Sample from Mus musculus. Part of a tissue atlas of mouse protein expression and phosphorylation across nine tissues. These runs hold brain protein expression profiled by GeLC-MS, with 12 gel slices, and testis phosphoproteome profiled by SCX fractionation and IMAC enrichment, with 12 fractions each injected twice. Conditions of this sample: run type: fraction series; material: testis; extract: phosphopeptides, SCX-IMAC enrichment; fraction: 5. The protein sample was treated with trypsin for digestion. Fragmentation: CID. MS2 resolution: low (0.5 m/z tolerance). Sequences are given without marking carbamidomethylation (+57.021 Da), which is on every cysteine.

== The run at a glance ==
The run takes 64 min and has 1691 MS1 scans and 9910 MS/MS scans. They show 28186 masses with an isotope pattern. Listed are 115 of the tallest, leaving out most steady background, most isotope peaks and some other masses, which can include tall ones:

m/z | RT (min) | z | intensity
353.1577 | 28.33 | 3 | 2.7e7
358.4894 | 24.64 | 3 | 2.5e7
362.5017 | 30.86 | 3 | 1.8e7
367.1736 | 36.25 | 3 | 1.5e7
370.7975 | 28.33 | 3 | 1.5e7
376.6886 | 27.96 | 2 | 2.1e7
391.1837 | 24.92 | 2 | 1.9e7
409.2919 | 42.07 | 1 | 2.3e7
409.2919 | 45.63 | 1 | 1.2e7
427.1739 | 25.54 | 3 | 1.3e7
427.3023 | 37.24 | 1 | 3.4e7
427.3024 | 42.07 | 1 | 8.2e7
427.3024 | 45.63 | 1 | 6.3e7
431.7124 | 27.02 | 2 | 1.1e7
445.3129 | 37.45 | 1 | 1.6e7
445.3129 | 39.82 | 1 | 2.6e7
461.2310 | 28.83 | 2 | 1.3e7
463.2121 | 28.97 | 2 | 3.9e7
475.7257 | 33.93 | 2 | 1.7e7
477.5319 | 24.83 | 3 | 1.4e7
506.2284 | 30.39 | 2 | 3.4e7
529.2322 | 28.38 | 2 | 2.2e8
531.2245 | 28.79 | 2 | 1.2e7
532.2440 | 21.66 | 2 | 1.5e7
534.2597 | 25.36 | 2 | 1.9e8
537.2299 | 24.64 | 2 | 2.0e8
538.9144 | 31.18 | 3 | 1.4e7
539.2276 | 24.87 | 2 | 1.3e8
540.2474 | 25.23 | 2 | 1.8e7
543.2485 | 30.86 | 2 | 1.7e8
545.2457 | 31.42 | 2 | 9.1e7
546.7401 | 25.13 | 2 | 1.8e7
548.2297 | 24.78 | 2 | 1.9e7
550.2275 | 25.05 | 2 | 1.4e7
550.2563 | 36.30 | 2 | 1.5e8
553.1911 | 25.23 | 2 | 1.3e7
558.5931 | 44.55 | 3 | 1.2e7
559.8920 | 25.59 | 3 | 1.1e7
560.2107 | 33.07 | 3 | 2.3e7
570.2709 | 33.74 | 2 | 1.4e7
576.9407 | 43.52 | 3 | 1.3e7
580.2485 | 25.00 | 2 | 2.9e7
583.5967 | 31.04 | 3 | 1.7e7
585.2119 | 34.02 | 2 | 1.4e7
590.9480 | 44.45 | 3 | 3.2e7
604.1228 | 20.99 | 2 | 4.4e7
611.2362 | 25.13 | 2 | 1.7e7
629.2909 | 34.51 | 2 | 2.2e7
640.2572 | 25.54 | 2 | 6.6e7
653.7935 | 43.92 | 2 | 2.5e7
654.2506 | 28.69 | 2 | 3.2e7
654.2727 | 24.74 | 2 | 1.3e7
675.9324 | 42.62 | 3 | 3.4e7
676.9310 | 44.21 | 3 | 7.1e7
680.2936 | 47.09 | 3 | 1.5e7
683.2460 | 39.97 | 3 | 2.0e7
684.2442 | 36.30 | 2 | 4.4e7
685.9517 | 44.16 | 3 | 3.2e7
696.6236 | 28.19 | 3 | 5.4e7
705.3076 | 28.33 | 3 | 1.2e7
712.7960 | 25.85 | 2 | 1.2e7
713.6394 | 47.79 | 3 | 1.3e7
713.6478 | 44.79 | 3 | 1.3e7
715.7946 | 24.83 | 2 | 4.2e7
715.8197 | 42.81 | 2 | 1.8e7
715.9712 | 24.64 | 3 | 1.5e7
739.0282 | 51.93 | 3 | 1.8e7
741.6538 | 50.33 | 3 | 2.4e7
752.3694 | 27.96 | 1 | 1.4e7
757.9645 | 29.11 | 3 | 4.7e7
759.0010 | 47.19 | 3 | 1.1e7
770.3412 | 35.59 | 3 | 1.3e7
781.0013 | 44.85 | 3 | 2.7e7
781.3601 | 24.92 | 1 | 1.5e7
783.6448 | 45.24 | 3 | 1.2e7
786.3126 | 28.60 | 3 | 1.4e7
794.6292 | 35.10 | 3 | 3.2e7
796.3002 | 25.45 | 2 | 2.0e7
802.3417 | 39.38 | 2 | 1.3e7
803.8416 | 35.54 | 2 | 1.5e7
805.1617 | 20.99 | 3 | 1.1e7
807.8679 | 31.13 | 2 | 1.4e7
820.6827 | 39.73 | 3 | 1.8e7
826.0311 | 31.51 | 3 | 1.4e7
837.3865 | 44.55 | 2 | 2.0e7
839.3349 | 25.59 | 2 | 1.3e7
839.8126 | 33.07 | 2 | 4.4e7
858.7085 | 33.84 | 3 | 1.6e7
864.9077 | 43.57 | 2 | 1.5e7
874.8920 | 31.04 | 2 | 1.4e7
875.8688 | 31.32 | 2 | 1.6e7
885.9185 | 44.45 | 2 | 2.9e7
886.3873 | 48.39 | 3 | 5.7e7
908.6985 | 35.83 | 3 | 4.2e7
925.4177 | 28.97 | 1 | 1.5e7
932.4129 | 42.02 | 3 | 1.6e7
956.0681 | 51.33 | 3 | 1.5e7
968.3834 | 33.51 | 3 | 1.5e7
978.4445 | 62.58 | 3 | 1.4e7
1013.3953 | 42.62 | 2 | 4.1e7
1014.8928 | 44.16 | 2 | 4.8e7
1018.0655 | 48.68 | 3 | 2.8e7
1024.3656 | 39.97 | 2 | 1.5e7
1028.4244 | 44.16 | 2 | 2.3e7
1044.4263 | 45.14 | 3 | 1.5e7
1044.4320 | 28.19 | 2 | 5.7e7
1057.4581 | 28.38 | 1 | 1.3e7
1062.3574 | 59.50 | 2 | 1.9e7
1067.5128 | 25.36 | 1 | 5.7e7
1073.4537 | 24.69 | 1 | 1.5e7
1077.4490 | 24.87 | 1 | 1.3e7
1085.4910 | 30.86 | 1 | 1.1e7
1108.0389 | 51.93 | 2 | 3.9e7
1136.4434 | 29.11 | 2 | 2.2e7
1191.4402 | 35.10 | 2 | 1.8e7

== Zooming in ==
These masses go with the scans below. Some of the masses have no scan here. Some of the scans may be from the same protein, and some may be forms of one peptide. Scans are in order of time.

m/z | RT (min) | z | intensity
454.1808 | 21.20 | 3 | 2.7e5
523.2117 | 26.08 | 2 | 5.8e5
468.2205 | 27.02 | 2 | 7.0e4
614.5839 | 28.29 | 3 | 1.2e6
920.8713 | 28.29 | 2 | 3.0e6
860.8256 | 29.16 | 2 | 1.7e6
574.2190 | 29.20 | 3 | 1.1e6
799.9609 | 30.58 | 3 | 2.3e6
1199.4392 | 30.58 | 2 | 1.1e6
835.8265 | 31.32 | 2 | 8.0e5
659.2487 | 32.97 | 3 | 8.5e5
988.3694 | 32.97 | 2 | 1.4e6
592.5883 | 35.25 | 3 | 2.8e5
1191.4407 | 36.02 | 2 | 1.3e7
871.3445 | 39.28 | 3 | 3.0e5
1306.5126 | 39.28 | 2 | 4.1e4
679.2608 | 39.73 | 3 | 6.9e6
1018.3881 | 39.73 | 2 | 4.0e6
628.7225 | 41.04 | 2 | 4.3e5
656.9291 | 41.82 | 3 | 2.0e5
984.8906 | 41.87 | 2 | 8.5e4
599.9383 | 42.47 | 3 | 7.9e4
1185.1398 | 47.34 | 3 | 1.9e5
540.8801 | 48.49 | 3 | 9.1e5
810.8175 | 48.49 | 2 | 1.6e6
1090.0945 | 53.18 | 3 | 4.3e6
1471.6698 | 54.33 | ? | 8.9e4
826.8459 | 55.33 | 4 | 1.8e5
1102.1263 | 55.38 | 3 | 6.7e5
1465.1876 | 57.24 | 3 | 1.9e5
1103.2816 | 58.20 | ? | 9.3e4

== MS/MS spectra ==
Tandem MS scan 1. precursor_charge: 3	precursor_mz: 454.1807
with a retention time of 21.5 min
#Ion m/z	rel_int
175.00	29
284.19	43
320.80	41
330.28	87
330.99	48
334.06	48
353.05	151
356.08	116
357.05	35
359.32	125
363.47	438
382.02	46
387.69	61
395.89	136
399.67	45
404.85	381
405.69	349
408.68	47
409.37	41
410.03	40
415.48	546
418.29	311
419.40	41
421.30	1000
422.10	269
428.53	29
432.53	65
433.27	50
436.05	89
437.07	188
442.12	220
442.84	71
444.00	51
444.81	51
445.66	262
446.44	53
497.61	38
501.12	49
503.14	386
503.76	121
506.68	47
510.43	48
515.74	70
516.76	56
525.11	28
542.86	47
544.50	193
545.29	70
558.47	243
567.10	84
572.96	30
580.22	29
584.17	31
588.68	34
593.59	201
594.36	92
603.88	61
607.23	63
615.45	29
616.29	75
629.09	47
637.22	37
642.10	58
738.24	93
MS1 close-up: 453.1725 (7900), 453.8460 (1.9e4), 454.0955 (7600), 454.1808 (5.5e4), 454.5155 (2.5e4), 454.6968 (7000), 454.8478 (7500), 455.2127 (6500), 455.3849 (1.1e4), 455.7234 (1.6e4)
Matched peaks: none made
Likeliest peptide: not identified

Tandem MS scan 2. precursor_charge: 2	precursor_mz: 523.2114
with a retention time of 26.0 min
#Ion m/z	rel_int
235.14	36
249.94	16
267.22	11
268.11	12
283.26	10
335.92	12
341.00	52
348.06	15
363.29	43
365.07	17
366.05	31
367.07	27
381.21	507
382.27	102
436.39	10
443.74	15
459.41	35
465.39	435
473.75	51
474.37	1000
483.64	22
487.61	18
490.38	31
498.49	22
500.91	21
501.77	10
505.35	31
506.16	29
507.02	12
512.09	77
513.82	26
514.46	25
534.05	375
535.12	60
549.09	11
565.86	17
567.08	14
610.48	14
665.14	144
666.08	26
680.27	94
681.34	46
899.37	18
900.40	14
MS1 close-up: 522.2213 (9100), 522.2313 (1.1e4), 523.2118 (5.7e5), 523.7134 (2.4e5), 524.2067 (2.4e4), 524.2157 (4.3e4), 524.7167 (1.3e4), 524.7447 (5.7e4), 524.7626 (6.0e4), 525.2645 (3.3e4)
Matched peaks: y3 at 381.21, y4 at 512.09, y6 at 680.27, b3 at 366.05, b5 at 534.05, b6 at 665.14, y3-H2O at 363.29, b3-H3PO4 at 268.11, b4-H3PO4 at 365.07, p-H3PO4²⁺ at 474.37, y3 isotope at 382.27, b5 isotope at 535.12, b6 isotope at 666.08, y6 isotope at 681.34
Likeliest peptide: (-17.03)-QSS(+79.97)PAMPHK (75%) / (-17.03)-QS(+79.97)SPAMPHK (25%)
These differ only in where the modification sits.
From: Traf2 and NCK-interacting protein kinase (Tnik, P83510)

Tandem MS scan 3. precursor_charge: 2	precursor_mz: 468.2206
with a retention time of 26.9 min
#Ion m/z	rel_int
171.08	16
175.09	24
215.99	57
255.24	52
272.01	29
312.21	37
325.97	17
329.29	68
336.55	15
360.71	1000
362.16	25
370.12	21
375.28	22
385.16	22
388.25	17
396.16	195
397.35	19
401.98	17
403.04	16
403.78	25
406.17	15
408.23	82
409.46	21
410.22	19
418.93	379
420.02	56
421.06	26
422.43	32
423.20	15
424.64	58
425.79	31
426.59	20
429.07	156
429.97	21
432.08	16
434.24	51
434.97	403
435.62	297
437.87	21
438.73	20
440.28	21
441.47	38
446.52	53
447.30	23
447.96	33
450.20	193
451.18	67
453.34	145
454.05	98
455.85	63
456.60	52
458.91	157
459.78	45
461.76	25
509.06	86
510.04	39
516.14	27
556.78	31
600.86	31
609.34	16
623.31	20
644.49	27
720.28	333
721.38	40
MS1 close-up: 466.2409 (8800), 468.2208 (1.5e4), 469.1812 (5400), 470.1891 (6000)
Matched peaks: y1 at 175.09, y3 at 329.29, y5 at 623.31, y6 at 720.28, y6²⁺ at 360.71, y7²⁺ at 396.16, b3 at 215.99, b5-H2O at 408.23, b6-H3PO4 at 509.06, p-H3PO4²⁺ at 418.93, y6 isotope at 721.38
Likeliest peptide: SGAPLT(+79.97)PGR (90%)
From: Cell death-inducing p53-target protein 1 (Cdip1, Q9DB75)

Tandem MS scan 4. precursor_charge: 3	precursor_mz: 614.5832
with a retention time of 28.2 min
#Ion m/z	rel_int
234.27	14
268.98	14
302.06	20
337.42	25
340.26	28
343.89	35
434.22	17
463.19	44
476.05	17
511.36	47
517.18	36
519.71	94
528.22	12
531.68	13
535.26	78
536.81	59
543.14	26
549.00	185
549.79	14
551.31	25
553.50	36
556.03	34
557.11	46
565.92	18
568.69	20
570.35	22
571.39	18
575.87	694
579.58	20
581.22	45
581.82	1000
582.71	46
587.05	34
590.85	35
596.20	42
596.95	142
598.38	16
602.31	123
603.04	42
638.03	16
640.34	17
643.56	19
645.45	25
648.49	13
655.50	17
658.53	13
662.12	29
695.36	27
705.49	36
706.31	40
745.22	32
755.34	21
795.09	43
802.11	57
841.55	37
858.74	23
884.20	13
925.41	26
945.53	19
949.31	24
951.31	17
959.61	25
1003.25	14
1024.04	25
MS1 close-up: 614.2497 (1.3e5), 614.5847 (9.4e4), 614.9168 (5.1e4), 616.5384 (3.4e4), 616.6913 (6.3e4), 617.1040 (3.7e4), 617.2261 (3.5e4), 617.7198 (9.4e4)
Matched peaks: y5 at 535.26, y7 at 705.49, y11²⁺ at 553.50, y12²⁺ at 596.95, b9 at 951.31, b11²⁺ at 568.69, b11-H3PO4²⁺ at 519.71, b16-H3PO4²⁺ at 755.34, p-H3PO4³⁺ at 581.82
Likeliest peptide: GT(+79.97)GGS(+79.97)ESSKANGLTAESK via the M+1 peak (50%) / GT(+79.97)GGSES(+79.97)SKANGLTAESK via the M+1 peak (20%) / GTGGS(+79.97)ES(+79.97)SKANGLTAESK via the M+1 peak (10%) / GT(+79.97)GGS(+79.97)ESSKAN(+0.98)GLTAESK (5%)
From: SUN domain-containing protein 2 (Sun2, Q8BJS4)

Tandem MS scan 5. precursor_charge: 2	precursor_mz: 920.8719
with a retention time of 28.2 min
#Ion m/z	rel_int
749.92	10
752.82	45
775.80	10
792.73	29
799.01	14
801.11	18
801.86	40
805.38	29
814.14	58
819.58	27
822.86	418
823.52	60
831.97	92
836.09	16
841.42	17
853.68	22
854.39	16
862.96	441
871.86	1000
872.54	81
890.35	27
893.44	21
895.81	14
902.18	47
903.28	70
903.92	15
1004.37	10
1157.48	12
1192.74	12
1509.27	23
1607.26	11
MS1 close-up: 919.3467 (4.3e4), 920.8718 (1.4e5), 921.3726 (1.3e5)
Matched peaks: y8 at 819.58, y9 at 890.35, y16²⁺ at 801.86, b8 at 822.86, y16-H3PO4²⁺ at 752.82, b8-H2O at 805.38, b10-H2O at 1004.37, p-H3PO4²⁺ at 871.86
Likeliest peptide: GT(+79.97)GGS(+79.97)ESSKANGLTAESK (40%) / GT(+79.97)GGSESS(+79.97)KANGLTAESK (15%) / GT(+79.97)GGSES(+79.97)SKANGLTAESK (10%) / GTGGS(+79.97)ESS(+79.97)KANGLTAESK (10%) / something else (25%)
These differ only in where the modification sits.
From: SUN domain-containing protein 2 (Sun2, Q8BJS4), if the peptide is right

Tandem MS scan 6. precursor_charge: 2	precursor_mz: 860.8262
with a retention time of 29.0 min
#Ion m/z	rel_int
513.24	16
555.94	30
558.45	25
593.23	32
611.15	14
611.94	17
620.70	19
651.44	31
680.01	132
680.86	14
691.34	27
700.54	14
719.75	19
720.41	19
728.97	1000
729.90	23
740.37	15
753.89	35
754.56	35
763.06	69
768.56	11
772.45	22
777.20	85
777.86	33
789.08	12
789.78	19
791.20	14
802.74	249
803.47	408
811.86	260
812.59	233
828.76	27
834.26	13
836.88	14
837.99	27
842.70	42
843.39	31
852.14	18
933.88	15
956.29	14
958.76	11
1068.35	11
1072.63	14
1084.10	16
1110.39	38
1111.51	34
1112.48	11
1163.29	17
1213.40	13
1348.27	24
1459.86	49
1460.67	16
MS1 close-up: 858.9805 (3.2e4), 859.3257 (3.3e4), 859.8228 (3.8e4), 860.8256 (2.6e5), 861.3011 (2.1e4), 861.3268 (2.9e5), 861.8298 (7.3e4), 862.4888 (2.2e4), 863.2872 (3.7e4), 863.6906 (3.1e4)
Matched peaks: y9 at 1110.39, y9²⁺ at 555.94, y12²⁺ at 728.97, y13²⁺ at 777.20, b11 at 1348.27, y6-NH3 at 772.45, y11-H3PO4²⁺ at 651.44, y12-H3PO4²⁺ at 680.01, b5-H3PO4 at 513.24, b5-H2O at 593.23, b8-H3PO4 at 834.26, p-H3PO4²⁺ at 811.86
Likeliest peptide: S(+79.97)PGCEPGS(+79.97)PRYEPK (80%) / S(+79.97)PGCEPGSPRY(+79.97)EPK (20%)
These differ only in where the modification sits.
From: Zinc finger protein 768 (Znf768, Q8R0T2)

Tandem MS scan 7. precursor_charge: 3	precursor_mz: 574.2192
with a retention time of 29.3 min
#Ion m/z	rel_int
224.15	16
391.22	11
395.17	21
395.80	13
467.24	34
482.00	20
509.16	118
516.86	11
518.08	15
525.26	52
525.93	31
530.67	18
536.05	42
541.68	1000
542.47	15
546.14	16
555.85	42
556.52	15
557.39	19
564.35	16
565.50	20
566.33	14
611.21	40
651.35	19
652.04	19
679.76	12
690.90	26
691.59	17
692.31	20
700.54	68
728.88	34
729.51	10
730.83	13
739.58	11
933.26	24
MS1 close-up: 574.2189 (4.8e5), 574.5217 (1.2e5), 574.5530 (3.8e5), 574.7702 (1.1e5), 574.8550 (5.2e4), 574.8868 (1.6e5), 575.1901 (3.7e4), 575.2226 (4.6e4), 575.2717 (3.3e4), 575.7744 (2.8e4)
Matched peaks: y4 at 536.05, y6²⁺ at 395.17, y9²⁺ at 555.85, y11²⁺ at 700.54, p-H3PO4³⁺ at 541.68
Likeliest peptide: S(+79.97)PGCEPGS(+79.97)PRYEPK (99%)
From: Zinc finger protein 768 (Znf768, Q8R0T2)

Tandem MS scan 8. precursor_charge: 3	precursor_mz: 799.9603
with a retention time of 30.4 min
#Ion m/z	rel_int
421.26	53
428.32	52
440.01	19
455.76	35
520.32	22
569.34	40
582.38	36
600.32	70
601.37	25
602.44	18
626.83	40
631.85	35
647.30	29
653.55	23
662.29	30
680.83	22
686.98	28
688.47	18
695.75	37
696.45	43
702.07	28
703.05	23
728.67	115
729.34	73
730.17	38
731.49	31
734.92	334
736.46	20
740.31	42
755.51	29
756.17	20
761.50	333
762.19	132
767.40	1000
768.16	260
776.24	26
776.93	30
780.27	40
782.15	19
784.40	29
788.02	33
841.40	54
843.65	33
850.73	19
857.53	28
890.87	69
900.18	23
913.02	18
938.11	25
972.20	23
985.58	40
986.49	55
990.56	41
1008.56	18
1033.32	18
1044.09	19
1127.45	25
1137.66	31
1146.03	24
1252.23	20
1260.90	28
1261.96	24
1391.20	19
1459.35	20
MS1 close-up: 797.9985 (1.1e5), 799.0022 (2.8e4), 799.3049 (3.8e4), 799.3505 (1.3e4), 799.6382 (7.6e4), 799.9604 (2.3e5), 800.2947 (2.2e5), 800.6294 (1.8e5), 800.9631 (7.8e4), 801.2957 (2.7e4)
Matched peaks: y4 at 428.32, y6 at 600.32, y9 at 841.40, y11 at 1137.66, y11²⁺ at 569.34, y12²⁺ at 626.83, y13²⁺ at 662.29, y16²⁺ at 857.53, y20²⁺ at 1127.45, b12²⁺ at 695.75, y10-H3PO4²⁺ at 455.76, y11-H3PO4²⁺ at 520.32, y15-H3PO4²⁺ at 734.92, b13-H3PO4 at 1459.35, b19-H3PO4²⁺ at 972.20, p-H3PO4³⁺ at 767.40, y6 isotope at 601.37
Likeliest peptide: SGS(+79.97)EDEM(+15.99)KDADES(+79.97)PGSGDAPLK (70%) / S(+79.97)GSEDEM(+15.99)KDADES(+79.97)PGSGDAPLK (25%)
These differ only in where the modification sits.
From: Calmegin (Clgn, P52194)

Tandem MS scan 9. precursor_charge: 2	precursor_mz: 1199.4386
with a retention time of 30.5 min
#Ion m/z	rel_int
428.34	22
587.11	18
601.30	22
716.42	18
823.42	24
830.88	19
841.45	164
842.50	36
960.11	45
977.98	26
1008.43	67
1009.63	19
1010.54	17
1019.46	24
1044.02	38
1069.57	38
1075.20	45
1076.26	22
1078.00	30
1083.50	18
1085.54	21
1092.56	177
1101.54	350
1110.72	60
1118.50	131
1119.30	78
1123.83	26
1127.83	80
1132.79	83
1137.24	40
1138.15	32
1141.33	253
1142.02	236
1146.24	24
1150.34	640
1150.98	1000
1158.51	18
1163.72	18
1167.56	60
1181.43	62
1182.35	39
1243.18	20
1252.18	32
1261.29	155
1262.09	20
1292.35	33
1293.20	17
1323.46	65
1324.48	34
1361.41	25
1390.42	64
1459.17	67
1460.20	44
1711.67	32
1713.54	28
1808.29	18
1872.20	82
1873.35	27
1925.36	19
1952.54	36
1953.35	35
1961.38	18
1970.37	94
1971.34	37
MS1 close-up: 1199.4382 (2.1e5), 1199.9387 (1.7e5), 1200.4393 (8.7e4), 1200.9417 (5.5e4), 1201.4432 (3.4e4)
Matched peaks: y4 at 428.34, y9 at 841.45, y10 at 1008.43, y11 at 1137.24, y13 at 1323.46, y16 at 1713.54, y19²⁺ at 1044.02, b8 at 960.11, b9 at 1075.20, b10 at 1146.24, b11 at 1261.29, b12 at 1390.42, b18 at 1970.37, y9-H2O at 823.42, b6-H3PO4 at 587.11, b12-H3PO4 at 1292.35, b13-H3PO4 at 1459.17, b18-H2O at 1952.54, y20-H2O²⁺ or a10 at 1118.50, p-H3PO4²⁺ at 1150.34, y9 isotope at 842.50, y10 isotope at 1009.63, b9 isotope at 1076.26, y11 isotope at 1138.15, b11 isotope at 1262.09, b12-H3PO4 isotope at 1293.20, y13 isotope at 1324.48, b13-H3PO4 isotope at 1460.20, b18 isotope at 1971.34
Likeliest peptide: SGS(+79.97)EDEM(+15.99)KDADES(+79.97)PGSGDAPLK (80%) / S(+79.97)GSEDEM(+15.99)KDADES(+79.97)PGSGDAPLK (15%)
These differ only in where the modification sits.
From: Calmegin (Clgn, P52194)

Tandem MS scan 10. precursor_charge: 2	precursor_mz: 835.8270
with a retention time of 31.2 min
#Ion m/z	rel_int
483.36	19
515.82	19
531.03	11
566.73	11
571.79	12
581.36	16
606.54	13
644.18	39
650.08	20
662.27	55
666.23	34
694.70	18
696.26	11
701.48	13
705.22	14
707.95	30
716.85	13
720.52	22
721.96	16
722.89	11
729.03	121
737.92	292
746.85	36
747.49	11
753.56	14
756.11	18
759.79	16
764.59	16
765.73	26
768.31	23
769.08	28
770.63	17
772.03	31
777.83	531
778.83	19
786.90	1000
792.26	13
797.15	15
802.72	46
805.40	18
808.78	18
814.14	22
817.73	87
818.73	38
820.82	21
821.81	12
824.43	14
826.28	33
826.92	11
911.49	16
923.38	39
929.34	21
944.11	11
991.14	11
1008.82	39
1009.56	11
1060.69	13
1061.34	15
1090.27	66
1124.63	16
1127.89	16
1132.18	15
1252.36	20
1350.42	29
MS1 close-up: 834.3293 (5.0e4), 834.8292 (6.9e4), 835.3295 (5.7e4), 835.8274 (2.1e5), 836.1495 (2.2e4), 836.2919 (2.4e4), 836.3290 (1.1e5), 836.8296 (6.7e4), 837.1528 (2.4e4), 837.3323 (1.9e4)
Matched peaks: y6 at 662.27, y9 at 923.38, y10 at 1090.27, b12 at 1350.42, y6-H2O at 644.18, b6-H3PO4 at 650.08, b12-H3PO4 at 1252.36, p-H3PO4²⁺ at 786.90
Likeliest peptide: AS(+79.97)SRVS(+79.97)GGFPEDSSK (55%) / ASS(+79.97)RVS(+79.97)GGFPEDSSK (40%)
These differ only in where the modification sits.
From: Syntaxin-7 (Stx7, O70439)

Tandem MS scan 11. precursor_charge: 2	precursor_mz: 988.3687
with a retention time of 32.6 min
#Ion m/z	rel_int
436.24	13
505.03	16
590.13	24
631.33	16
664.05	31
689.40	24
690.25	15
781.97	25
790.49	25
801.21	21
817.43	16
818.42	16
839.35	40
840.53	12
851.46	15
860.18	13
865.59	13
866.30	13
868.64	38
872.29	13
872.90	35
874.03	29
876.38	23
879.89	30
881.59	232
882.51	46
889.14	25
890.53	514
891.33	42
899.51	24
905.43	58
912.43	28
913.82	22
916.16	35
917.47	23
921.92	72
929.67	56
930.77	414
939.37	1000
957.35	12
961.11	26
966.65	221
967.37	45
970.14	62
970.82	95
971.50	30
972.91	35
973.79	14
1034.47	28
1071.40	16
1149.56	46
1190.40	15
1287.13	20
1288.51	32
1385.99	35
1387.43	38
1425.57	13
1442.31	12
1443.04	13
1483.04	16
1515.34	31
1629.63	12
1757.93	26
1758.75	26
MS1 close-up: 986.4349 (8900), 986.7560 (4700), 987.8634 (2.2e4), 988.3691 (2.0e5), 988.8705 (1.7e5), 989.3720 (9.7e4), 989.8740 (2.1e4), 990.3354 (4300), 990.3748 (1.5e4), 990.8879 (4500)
Matched peaks: y5 at 590.13, y6 at 689.40, y7 at 818.42, y8 at 905.43, y9 at 1034.47, y10 at 1149.56, y14²⁺ at 839.35, b11 at 1287.13, b13 at 1515.34, y7-NH3 at 801.21, y14-H3PO4²⁺ at 790.49, b12-H3PO4 at 1288.51, p-H3PO4²⁺ at 939.37
Likeliest peptide: GQLHGS(+79.97)S(+79.97)DESEVENEAK (99%)
From: U3 small nucleolar RNA-associated protein 18 homolog (Utp18, Q5SSI6)

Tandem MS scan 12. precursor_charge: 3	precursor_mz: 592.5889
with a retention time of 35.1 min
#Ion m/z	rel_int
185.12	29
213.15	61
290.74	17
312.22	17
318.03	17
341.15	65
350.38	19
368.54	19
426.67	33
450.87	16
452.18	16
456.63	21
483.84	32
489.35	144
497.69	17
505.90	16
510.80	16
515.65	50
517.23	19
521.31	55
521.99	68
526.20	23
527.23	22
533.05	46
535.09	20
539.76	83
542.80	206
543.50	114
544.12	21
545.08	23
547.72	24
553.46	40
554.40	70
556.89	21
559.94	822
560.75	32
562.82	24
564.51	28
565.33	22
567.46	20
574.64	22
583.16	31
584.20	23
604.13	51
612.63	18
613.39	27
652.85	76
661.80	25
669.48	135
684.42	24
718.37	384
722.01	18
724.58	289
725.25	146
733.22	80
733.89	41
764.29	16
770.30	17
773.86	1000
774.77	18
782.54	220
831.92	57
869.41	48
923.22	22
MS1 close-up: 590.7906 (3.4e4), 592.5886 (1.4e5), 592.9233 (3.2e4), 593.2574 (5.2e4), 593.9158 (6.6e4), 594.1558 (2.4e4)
Matched peaks: y10²⁺ at 661.80, y11²⁺ at 718.37, y12²⁺ at 782.54, y13²⁺ at 831.92, b2 at 213.15, b3 at 341.15, b8²⁺ at 521.31, y12-H3PO4³⁺ at 489.35, a2 at 185.12, p-H3PO4³⁺ at 559.94
Likeliest peptide: IVQIEQY(+79.97)SGAS(+79.97)QHR (40%) / IVQIEQY(+79.97)S(+79.97)GASQHR (30%) / IVQIEQYS(+79.97)GAS(+79.97)QHR (30%)
These differ only in where the modification sits.
From: Intermembrane lipid transfer protein VPS13B (Vps13b, Q80TY5)

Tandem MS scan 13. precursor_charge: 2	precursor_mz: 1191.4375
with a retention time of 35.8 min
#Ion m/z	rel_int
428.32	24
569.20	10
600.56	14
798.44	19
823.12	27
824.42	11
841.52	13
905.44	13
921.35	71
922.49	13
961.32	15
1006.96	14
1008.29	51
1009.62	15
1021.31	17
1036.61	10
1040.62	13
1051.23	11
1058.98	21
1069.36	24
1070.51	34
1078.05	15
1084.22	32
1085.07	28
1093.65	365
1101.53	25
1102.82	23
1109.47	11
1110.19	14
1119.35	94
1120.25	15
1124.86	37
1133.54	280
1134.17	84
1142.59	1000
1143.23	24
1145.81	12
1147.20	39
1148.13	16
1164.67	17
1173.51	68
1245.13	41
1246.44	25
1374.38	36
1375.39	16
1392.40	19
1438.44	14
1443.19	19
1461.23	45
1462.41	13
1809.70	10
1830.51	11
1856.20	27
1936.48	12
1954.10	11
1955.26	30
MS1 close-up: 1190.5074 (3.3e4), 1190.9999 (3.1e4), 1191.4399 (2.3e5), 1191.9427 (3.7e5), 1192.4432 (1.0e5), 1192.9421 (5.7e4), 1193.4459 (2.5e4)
Matched peaks: y4 at 428.32, y9 at 921.35, y10 at 1008.29, b11 at 1245.13, b12 at 1374.38, b13 at 1461.23, y9-H3PO4 at 823.12, y20-H3PO4²⁺ at 1070.51, b9-H3PO4 at 961.32, b11-H3PO4 at 1147.20, b21-H3PO4²⁺ at 1069.36, y20²⁺ or y11-H2O at 1119.35, p-H3PO4²⁺ at 1142.59, y9 isotope at 922.49, b11-H3PO4 isotope at 1148.13, b12 isotope at 1375.39, b13 isotope at 1462.41
Likeliest peptide: SGS(+79.97)EDEMKDADESPGS(+79.97)GDAPLK (55%) / SGS(+79.97)EDEMKDADES(+79.97)PGSGDAPLK (30%) / S(+79.97)GSEDEMKDADESPGS(+79.97)GDAPLK (5%)
These differ only in where the modification sits.
From: Calmegin (Clgn, P52194)

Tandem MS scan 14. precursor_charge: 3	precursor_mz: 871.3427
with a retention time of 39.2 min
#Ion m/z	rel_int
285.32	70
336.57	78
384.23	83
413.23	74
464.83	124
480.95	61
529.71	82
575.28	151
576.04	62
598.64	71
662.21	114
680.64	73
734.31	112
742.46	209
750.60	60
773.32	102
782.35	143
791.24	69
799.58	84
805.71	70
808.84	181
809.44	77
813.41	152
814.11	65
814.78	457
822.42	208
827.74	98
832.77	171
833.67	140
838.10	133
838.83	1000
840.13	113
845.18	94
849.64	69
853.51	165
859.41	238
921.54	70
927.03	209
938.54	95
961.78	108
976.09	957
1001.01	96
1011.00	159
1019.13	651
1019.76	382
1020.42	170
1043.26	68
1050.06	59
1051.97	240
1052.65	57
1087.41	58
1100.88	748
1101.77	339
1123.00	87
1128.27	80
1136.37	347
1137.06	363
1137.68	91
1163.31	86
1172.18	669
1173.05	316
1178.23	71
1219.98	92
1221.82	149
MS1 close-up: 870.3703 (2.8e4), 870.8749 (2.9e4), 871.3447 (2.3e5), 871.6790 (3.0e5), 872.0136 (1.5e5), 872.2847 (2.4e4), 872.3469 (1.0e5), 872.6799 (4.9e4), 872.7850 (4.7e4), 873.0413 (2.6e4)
Matched peaks: y8²⁺ at 464.83, y13²⁺ at 799.58, y16²⁺ at 976.09, y17²⁺ at 1019.13, y18²⁺ at 1100.88, y18³⁺ at 734.31, y19²⁺ at 1136.37, y20²⁺ at 1172.18, y21²⁺ at 1221.82, y21³⁺ at 814.78, b6 at 575.28, b7 at 662.21, y13-H3PO4²⁺ at 750.60, y15-H2O²⁺ at 938.54, y16-H3PO4²⁺ at 927.03, y18-H3PO4²⁺ at 1051.97, y19-H3PO4²⁺ at 1087.41, y20-H3PO4²⁺ at 1123.00, y3-NH3 or a5 at 384.23, p-H3PO4³⁺ at 838.83
Likeliest peptide: GLVAAYSGES(+79.97)DS(+79.97)EEEQERGGPER (99%)
From: RNA-binding protein 10 (Rbm10, Q99KG3)

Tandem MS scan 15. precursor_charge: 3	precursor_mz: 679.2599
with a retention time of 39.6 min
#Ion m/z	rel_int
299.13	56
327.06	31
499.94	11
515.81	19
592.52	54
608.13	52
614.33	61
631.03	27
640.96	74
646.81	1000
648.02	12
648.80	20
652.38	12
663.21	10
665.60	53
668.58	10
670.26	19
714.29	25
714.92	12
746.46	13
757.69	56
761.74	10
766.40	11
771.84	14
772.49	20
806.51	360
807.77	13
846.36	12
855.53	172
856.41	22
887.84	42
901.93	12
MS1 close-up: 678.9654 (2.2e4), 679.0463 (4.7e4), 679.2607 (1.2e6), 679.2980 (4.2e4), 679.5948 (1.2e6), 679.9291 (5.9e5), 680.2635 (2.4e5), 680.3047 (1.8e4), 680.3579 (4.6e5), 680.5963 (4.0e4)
Matched peaks: y10²⁺ at 631.03, y11²⁺ at 714.29, y13²⁺ at 855.53, b2 at 327.06, y11-H3PO4²⁺ at 665.60, y13-H3PO4²⁺ at 806.51, y14-H3PO4²⁺ at 887.84, y14-H3PO4³⁺ at 592.52, a2 at 299.13, p-H3PO4³⁺ at 646.81
Likeliest peptide: YYS(+79.97)DS(+79.97)DDELTVEQRR (98%)
From: Biorientation of chromosomes in cell division protein 1-like 1 (Bod1l, E9Q6J5)

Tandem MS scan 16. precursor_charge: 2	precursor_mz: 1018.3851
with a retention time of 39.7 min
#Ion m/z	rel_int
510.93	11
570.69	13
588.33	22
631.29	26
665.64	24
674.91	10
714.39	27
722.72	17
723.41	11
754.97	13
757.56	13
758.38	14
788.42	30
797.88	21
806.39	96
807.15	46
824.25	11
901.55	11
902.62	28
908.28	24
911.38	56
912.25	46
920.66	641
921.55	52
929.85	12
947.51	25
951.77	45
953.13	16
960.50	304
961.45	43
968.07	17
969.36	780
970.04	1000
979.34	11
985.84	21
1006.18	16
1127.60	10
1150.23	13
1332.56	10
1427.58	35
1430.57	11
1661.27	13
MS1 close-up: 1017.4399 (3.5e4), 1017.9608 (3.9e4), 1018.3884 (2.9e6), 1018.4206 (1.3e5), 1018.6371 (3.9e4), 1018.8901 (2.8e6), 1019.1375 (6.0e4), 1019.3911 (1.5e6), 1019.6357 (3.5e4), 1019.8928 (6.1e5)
Matched peaks: y4 at 588.33, y6 at 788.42, y10²⁺ at 631.29, y11 at 1427.58, y11²⁺ at 714.39, b7 at 1006.18, y11-H3PO4²⁺ at 665.64, y13-H3PO4²⁺ at 806.39, b7-H3PO4 at 908.28, b9-H3PO4 at 1150.23, p-H3PO4²⁺ at 969.36
Likeliest peptide: YYS(+79.97)DS(+79.97)DDELTVEQRR (95%)
From: Biorientation of chromosomes in cell division protein 1-like 1 (Bod1l, E9Q6J5)

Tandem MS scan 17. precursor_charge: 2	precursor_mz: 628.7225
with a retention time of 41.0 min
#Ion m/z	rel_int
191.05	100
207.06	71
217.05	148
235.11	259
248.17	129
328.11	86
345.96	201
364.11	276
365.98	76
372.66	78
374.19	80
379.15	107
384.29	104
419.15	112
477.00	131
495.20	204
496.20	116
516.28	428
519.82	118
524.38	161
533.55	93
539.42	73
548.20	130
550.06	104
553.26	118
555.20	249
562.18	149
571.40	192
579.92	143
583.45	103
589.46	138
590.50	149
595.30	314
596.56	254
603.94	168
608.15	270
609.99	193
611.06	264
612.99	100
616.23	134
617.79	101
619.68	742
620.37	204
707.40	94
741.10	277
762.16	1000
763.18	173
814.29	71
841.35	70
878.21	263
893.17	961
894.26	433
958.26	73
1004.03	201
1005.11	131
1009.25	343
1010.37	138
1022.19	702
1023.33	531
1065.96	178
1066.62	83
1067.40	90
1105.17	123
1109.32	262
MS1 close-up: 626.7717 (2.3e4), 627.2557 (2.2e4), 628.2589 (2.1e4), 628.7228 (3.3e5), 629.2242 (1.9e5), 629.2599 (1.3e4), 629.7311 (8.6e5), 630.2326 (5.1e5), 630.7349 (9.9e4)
Matched peaks: y2 at 191.05, y3 at 248.17, y4 at 379.15, y5 at 516.28, y7 at 762.16, y8 at 893.17, y9 at 1022.19, y10 at 1109.32, y10²⁺ at 555.20, b2 at 235.11, b3 at 364.11, b4 at 495.20, b6 at 741.10, b7 at 878.21, b8 at 1009.25, y7-H2O²⁺ at 372.66, b2-H2O at 217.05, b3-H2O at 345.96, b4-H2O at 477.00, b5-H2O at 608.15, a2 at 207.06, p-H2O²⁺ at 619.68, y7 isotope at 763.18, y8 isotope at 894.26, b8 isotope at 1010.37, y9 isotope at 1023.33
Likeliest peptide: FSEMMDHMGGD (99%)
From: Prostaglandin E synthase 3 (Ptges3, Q9R0Q7)

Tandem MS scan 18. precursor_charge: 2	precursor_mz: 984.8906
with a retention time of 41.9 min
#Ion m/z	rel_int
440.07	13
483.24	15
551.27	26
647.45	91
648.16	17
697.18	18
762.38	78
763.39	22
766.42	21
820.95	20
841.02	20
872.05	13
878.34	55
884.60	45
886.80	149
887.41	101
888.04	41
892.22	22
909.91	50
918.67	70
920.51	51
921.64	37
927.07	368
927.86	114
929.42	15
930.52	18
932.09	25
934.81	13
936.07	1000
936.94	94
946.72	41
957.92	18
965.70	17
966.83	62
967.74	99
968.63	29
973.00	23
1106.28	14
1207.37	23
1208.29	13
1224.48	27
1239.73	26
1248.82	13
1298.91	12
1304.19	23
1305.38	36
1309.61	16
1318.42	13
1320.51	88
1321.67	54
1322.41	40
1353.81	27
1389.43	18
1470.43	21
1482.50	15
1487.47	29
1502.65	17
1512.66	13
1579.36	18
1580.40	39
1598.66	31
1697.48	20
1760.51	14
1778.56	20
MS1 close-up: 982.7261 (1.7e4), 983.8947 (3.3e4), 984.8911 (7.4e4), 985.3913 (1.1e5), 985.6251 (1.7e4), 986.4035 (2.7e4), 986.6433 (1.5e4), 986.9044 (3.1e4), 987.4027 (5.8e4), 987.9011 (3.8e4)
Matched peaks: y5 at 647.45, y11 at 1320.51, y12 at 1487.47, b10 at 1207.37, b11 at 1322.41, y13-H2O at 1598.66, b5-H3PO4 at 551.27, b6-H3PO4 at 648.16, b11-H3PO4 at 1224.48, b11-NH3 at 1305.38, p-H3PO4²⁺ at 936.07, b10 isotope at 1208.29, y11 isotope at 1321.67
Likeliest peptide: KGS(+79.97)ES(+79.97)PNSFLDQESQR (90%)
From: Connector enhancer of kinase suppressor of ras 3 (Cnksr3, Q8BMA3)

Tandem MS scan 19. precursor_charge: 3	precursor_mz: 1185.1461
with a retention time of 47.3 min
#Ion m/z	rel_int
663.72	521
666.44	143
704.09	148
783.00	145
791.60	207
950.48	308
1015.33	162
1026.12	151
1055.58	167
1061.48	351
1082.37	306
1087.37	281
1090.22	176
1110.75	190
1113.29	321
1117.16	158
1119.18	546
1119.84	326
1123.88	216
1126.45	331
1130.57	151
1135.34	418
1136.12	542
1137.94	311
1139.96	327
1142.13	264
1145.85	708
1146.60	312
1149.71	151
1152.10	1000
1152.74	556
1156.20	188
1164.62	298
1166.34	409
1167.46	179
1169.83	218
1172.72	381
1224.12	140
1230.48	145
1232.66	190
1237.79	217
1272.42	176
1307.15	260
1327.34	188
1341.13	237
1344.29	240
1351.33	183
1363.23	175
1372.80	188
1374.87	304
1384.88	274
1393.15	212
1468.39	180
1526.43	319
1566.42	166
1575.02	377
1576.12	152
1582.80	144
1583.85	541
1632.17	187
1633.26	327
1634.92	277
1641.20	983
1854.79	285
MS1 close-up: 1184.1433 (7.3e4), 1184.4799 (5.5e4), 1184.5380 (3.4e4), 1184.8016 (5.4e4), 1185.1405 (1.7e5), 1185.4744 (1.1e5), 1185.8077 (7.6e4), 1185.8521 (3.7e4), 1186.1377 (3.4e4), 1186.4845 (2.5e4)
Matched peaks: y20²⁺ at 1172.72, y21²⁺ at 1230.48, y24²⁺ at 1393.15, y29²⁺ at 1634.92, y29³⁺ at 1090.22, b24²⁺ at 1272.42, b29²⁺ at 1583.85, b30²⁺ at 1641.20, y25-H3PO4²⁺ at 1372.80, b30-H2O²⁺ at 1632.17, y19²⁺ or y20-H3PO4²⁺ at 1123.88, p-H3PO4³⁺ at 1152.10
Likeliest peptide: NGILAIEGT(+79.97)GSDVDDDMSGDEKQDNES(+79.97)NVDPR via the M+1 peak (35%) / NGILAIEGTGS(+79.97)DVDDDMSGDEKQDNES(+79.97)NVDPR via the M+1 peak (15%) / NGILAIEGT(+79.97)GSDVDDDMS(+79.97)GDEKQDNESNVDPR via the M+1 peak (10%) / something else (40%)
These differ only in where the modification sits.
From: Ubiquitin carboxyl-terminal hydrolase 9X (Usp9x, P70398), if the peptide is right

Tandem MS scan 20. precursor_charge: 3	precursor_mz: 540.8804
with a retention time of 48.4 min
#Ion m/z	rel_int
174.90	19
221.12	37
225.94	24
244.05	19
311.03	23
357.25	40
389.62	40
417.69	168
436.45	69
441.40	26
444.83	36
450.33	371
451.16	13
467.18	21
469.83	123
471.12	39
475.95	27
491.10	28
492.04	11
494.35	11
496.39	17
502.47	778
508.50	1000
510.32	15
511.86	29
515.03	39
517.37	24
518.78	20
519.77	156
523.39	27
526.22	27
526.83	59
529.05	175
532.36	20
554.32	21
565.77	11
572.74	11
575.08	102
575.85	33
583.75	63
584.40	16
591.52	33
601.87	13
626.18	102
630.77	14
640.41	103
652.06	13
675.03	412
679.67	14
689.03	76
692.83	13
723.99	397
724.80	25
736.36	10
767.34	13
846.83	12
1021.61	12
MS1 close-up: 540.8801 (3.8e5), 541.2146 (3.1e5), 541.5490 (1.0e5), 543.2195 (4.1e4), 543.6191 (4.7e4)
Matched peaks: y3 at 441.40, y3²⁺ at 221.12, y4 at 554.32, y6²⁺ at 436.45, y7²⁺ at 519.77, y8²⁺ at 583.75, y8³⁺ at 389.62, y9²⁺ at 640.41, y9-H3PO4²⁺ at 591.52, y10-H3PO4³⁺ at 450.33, b4-H3PO4 at 357.25, y8-H2O²⁺ or y8-NH3²⁺ at 575.08, b11-H3PO4²⁺ or y10-H3PO4²⁺ at 675.03, y10²⁺ or b11²⁺ at 723.99, p-H3PO4³⁺ at 508.50
Likeliest peptide: SSS(+79.97)IQS(+79.97)WMLHER (90%) / SS(+79.97)SIQS(+79.97)WMLHER (5%)
These differ only in where the modification sits.
From: Ott protein (Ott, Q62012)

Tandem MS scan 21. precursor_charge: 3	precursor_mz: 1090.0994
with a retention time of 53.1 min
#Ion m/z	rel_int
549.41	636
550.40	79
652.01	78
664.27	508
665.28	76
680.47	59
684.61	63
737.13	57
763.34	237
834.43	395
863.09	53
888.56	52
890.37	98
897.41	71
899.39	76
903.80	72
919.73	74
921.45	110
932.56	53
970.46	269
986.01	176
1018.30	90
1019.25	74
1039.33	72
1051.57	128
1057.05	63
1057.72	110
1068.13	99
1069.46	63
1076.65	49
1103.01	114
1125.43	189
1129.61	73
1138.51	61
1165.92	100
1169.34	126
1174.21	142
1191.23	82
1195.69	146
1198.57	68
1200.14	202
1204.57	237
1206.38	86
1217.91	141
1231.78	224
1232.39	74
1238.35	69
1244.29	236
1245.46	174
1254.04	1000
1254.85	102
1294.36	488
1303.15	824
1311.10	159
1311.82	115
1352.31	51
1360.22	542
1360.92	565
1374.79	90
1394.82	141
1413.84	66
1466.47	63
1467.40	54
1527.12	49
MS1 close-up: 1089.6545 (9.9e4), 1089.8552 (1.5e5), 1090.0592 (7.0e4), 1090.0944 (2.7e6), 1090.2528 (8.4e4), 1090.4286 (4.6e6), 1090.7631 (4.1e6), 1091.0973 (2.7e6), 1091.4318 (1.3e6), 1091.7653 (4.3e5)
Matched peaks: y4 at 549.41, y5 at 664.27, y6 at 763.34, y7 at 834.43, y8 at 921.45, y10 at 1231.78, y11²⁺ at 680.47, y12²⁺ at 737.13, b20²⁺ at 1217.91, b22²⁺ at 1303.15, b23²⁺ at 1360.92, y9-NH3 at 1051.57, b8-H3PO4 at 899.39, b17-H3PO4²⁺ at 970.46, b19-H3PO4²⁺ at 1125.43, b20-H3PO4²⁺ at 1169.34, b21-H3PO4²⁺ at 1204.57, b23-H3PO4²⁺ at 1311.82, b24-H3PO4²⁺ at 1360.22, b22-H2O²⁺ or b22-NH3²⁺ at 1294.36, p-H3PO4³⁺ at 1057.72, y4 isotope at 550.40, y5 isotope at 665.28
Likeliest peptide: S(+79.97)AVHYDEDSGS(+79.97)EEETLQYFSAVDPNYR (20%) / S(+79.97)AVHYDEDSGSEEET(+79.97)LQYFSAVDPNYR (20%) / S(+79.97)AVHYDEDS(+79.97)GSEEETLQYFSAVDPNYR (20%) / SAVHYDEDS(+79.97)GS(+79.97)EEETLQYFSAVDPNYR (10%) / something else (30%)
These differ only in where the modification sits.
From: Autophagy-related protein 2 homolog B (Atg2b, Q80XK6), if the peptide is right

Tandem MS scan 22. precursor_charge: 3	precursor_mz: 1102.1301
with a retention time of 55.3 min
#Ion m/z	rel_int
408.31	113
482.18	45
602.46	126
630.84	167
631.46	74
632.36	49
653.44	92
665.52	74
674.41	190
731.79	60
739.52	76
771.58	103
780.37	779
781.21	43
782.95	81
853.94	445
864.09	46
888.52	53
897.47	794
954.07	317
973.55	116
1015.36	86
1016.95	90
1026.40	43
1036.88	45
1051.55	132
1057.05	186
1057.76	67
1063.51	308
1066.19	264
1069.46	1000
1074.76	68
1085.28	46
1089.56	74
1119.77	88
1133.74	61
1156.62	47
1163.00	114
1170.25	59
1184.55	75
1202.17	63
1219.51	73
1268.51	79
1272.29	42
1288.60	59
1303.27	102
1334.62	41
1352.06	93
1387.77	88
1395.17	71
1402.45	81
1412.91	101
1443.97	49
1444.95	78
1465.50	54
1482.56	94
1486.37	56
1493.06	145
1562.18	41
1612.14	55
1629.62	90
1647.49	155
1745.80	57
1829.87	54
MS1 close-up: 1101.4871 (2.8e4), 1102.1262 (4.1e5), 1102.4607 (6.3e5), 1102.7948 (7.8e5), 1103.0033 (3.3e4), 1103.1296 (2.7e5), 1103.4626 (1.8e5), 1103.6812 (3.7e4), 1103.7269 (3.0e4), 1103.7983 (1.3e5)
Matched peaks: y13²⁺ at 674.41, y14²⁺ at 731.79, y15²⁺ at 780.37, y16²⁺ at 853.94, y17²⁺ at 897.47, y18²⁺ at 954.07, y21²⁺ at 1156.62, y23²⁺ at 1268.51, y24²⁺ at 1352.06, b6 at 602.46, b15 at 1745.80, b25²⁺ at 1334.62, y10-NH3 at 1089.56, y17-H2O²⁺ at 888.52, y23-H3PO4²⁺ at 1219.51, y24-H3PO4²⁺ at 1303.27, y27-H3PO4²⁺ at 1482.56, y27-H2O³⁺ at 1015.36, b15-H3PO4 at 1647.49, y21³⁺ or y15-H2O²⁺ at 771.58, p-H3PO4³⁺ at 1069.46
Likeliest peptide: GGEATWS(+79.97)GS(+79.97)EFEISFPDSPGAQAQADHLPR (85%) / something else (15%)
From: Golgi reassembly-stacking protein 1 (Gorasp1, Q91X51)

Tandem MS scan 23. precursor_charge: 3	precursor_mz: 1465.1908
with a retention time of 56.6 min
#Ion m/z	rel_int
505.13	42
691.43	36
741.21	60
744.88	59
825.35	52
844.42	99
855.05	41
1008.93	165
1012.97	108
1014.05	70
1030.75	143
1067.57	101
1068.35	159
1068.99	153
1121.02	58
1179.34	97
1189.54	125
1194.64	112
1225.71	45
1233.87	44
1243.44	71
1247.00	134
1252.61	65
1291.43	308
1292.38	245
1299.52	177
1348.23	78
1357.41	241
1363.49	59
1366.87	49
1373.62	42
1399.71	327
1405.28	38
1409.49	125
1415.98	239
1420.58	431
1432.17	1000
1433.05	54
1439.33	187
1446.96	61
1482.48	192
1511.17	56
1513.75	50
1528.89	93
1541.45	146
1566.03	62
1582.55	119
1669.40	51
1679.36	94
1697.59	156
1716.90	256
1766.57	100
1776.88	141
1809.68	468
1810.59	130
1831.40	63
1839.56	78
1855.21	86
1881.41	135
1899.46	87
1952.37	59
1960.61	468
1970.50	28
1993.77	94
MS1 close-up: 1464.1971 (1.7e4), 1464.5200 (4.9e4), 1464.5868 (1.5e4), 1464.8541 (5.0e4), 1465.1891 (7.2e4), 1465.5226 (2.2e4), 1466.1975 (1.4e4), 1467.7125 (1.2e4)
Matched peaks: none made
Likeliest peptide: unknown

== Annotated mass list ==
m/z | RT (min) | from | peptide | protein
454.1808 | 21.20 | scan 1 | no label | -
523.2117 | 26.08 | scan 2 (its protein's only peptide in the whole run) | (-17.03)-QSS(+79.97)PAMPHK (site uncertain) | Tnik (rests on one peptide)
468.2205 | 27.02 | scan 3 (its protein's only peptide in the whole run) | SGAPLT(+79.97)PGR | Cdip1 (rests on one peptide)
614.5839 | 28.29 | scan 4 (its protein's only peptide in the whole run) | GT(+79.97)GGS(+79.97)ESSKANGLTAESK via the M+1 peak (modification uncertain) | Sun2 (rests on one peptide)
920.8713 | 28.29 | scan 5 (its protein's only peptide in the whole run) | GT(+79.97)GGS(+79.97)ESSKANGLTAESK (only a guess) | Sun2, if the peptide is right (rests on one peptide)
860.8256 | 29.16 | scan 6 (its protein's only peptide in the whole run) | S(+79.97)PGCEPGS(+79.97)PRYEPK (site uncertain) | Znf768 (rests on one peptide)
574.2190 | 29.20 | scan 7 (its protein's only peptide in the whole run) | S(+79.97)PGCEPGS(+79.97)PRYEPK | Znf768 (rests on one peptide)
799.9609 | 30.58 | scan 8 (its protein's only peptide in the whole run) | SGS(+79.97)EDEM(+15.99)KDADES(+79.97)PGSGDAPLK (site uncertain) | Clgn (rests on one peptide)
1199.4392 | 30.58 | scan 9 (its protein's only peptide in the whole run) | SGS(+79.97)EDEM(+15.99)KDADES(+79.97)PGSGDAPLK (site uncertain) | Clgn (rests on one peptide)
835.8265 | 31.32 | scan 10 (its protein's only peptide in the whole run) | AS(+79.97)SRVS(+79.97)GGFPEDSSK (site uncertain) | Stx7 (rests on one peptide)
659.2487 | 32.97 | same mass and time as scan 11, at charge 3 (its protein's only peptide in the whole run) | GQLHGS(+79.97)S(+79.97)DESEVENEAK | Utp18 (rests on one peptide)
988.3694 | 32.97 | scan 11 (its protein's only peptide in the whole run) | GQLHGS(+79.97)S(+79.97)DESEVENEAK | Utp18 (rests on one peptide)
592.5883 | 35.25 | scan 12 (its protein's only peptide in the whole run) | IVQIEQY(+79.97)SGAS(+79.97)QHR (site uncertain) | Vps13b (rests on one peptide)
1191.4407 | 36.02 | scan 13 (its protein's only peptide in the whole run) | SGS(+79.97)EDEMKDADESPGS(+79.97)GDAPLK (site uncertain) | Clgn (rests on one peptide)
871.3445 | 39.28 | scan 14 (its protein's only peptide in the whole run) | GLVAAYSGES(+79.97)DS(+79.97)EEEQERGGPER | Rbm10 (rests on one peptide)
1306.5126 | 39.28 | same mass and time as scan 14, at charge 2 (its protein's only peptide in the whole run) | GLVAAYSGES(+79.97)DS(+79.97)EEEQERGGPER | Rbm10 (rests on one peptide)
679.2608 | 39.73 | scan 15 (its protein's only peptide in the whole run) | YYS(+79.97)DS(+79.97)DDELTVEQRR | Bod1l (rests on one peptide)
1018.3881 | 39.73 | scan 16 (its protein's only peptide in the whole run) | YYS(+79.97)DS(+79.97)DDELTVEQRR | Bod1l (rests on one peptide)
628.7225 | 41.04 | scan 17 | FSEMMDHMGGD | Ptges3
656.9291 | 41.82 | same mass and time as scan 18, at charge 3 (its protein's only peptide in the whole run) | KGS(+79.97)ES(+79.97)PNSFLDQESQR | Cnksr3 (rests on one peptide)
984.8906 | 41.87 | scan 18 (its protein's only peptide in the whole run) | KGS(+79.97)ES(+79.97)PNSFLDQESQR | Cnksr3 (rests on one peptide)
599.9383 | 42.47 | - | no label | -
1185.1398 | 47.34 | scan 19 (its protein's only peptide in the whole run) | NGILAIEGT(+79.97)GSDVDDDMSGDEKQDNES(+79.97)NVDPR via the M+1 peak (only a guess) | Usp9x, if the peptide is right (rests on one peptide)
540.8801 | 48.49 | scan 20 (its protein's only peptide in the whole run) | SSS(+79.97)IQS(+79.97)WMLHER (site uncertain) | Ott (rests on one peptide)
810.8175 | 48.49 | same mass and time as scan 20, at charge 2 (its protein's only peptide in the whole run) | SSS(+79.97)IQS(+79.97)WMLHER (site uncertain) | Ott (rests on one peptide)
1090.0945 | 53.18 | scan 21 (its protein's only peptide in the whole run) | S(+79.97)AVHYDEDSGS(+79.97)EEETLQYFSAVDPNYR (only a guess) | Atg2b, if the peptide is right (rests on one peptide)
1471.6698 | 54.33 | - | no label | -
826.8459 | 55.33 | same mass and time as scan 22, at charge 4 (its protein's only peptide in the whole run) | GGEATWS(+79.97)GS(+79.97)EFEISFPDSPGAQAQADHLPR | Gorasp1 (rests on one peptide)
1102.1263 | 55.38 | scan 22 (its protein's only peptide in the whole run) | GGEATWS(+79.97)GS(+79.97)EFEISFPDSPGAQAQADHLPR | Gorasp1 (rests on one peptide)
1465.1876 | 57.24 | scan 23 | no label | -
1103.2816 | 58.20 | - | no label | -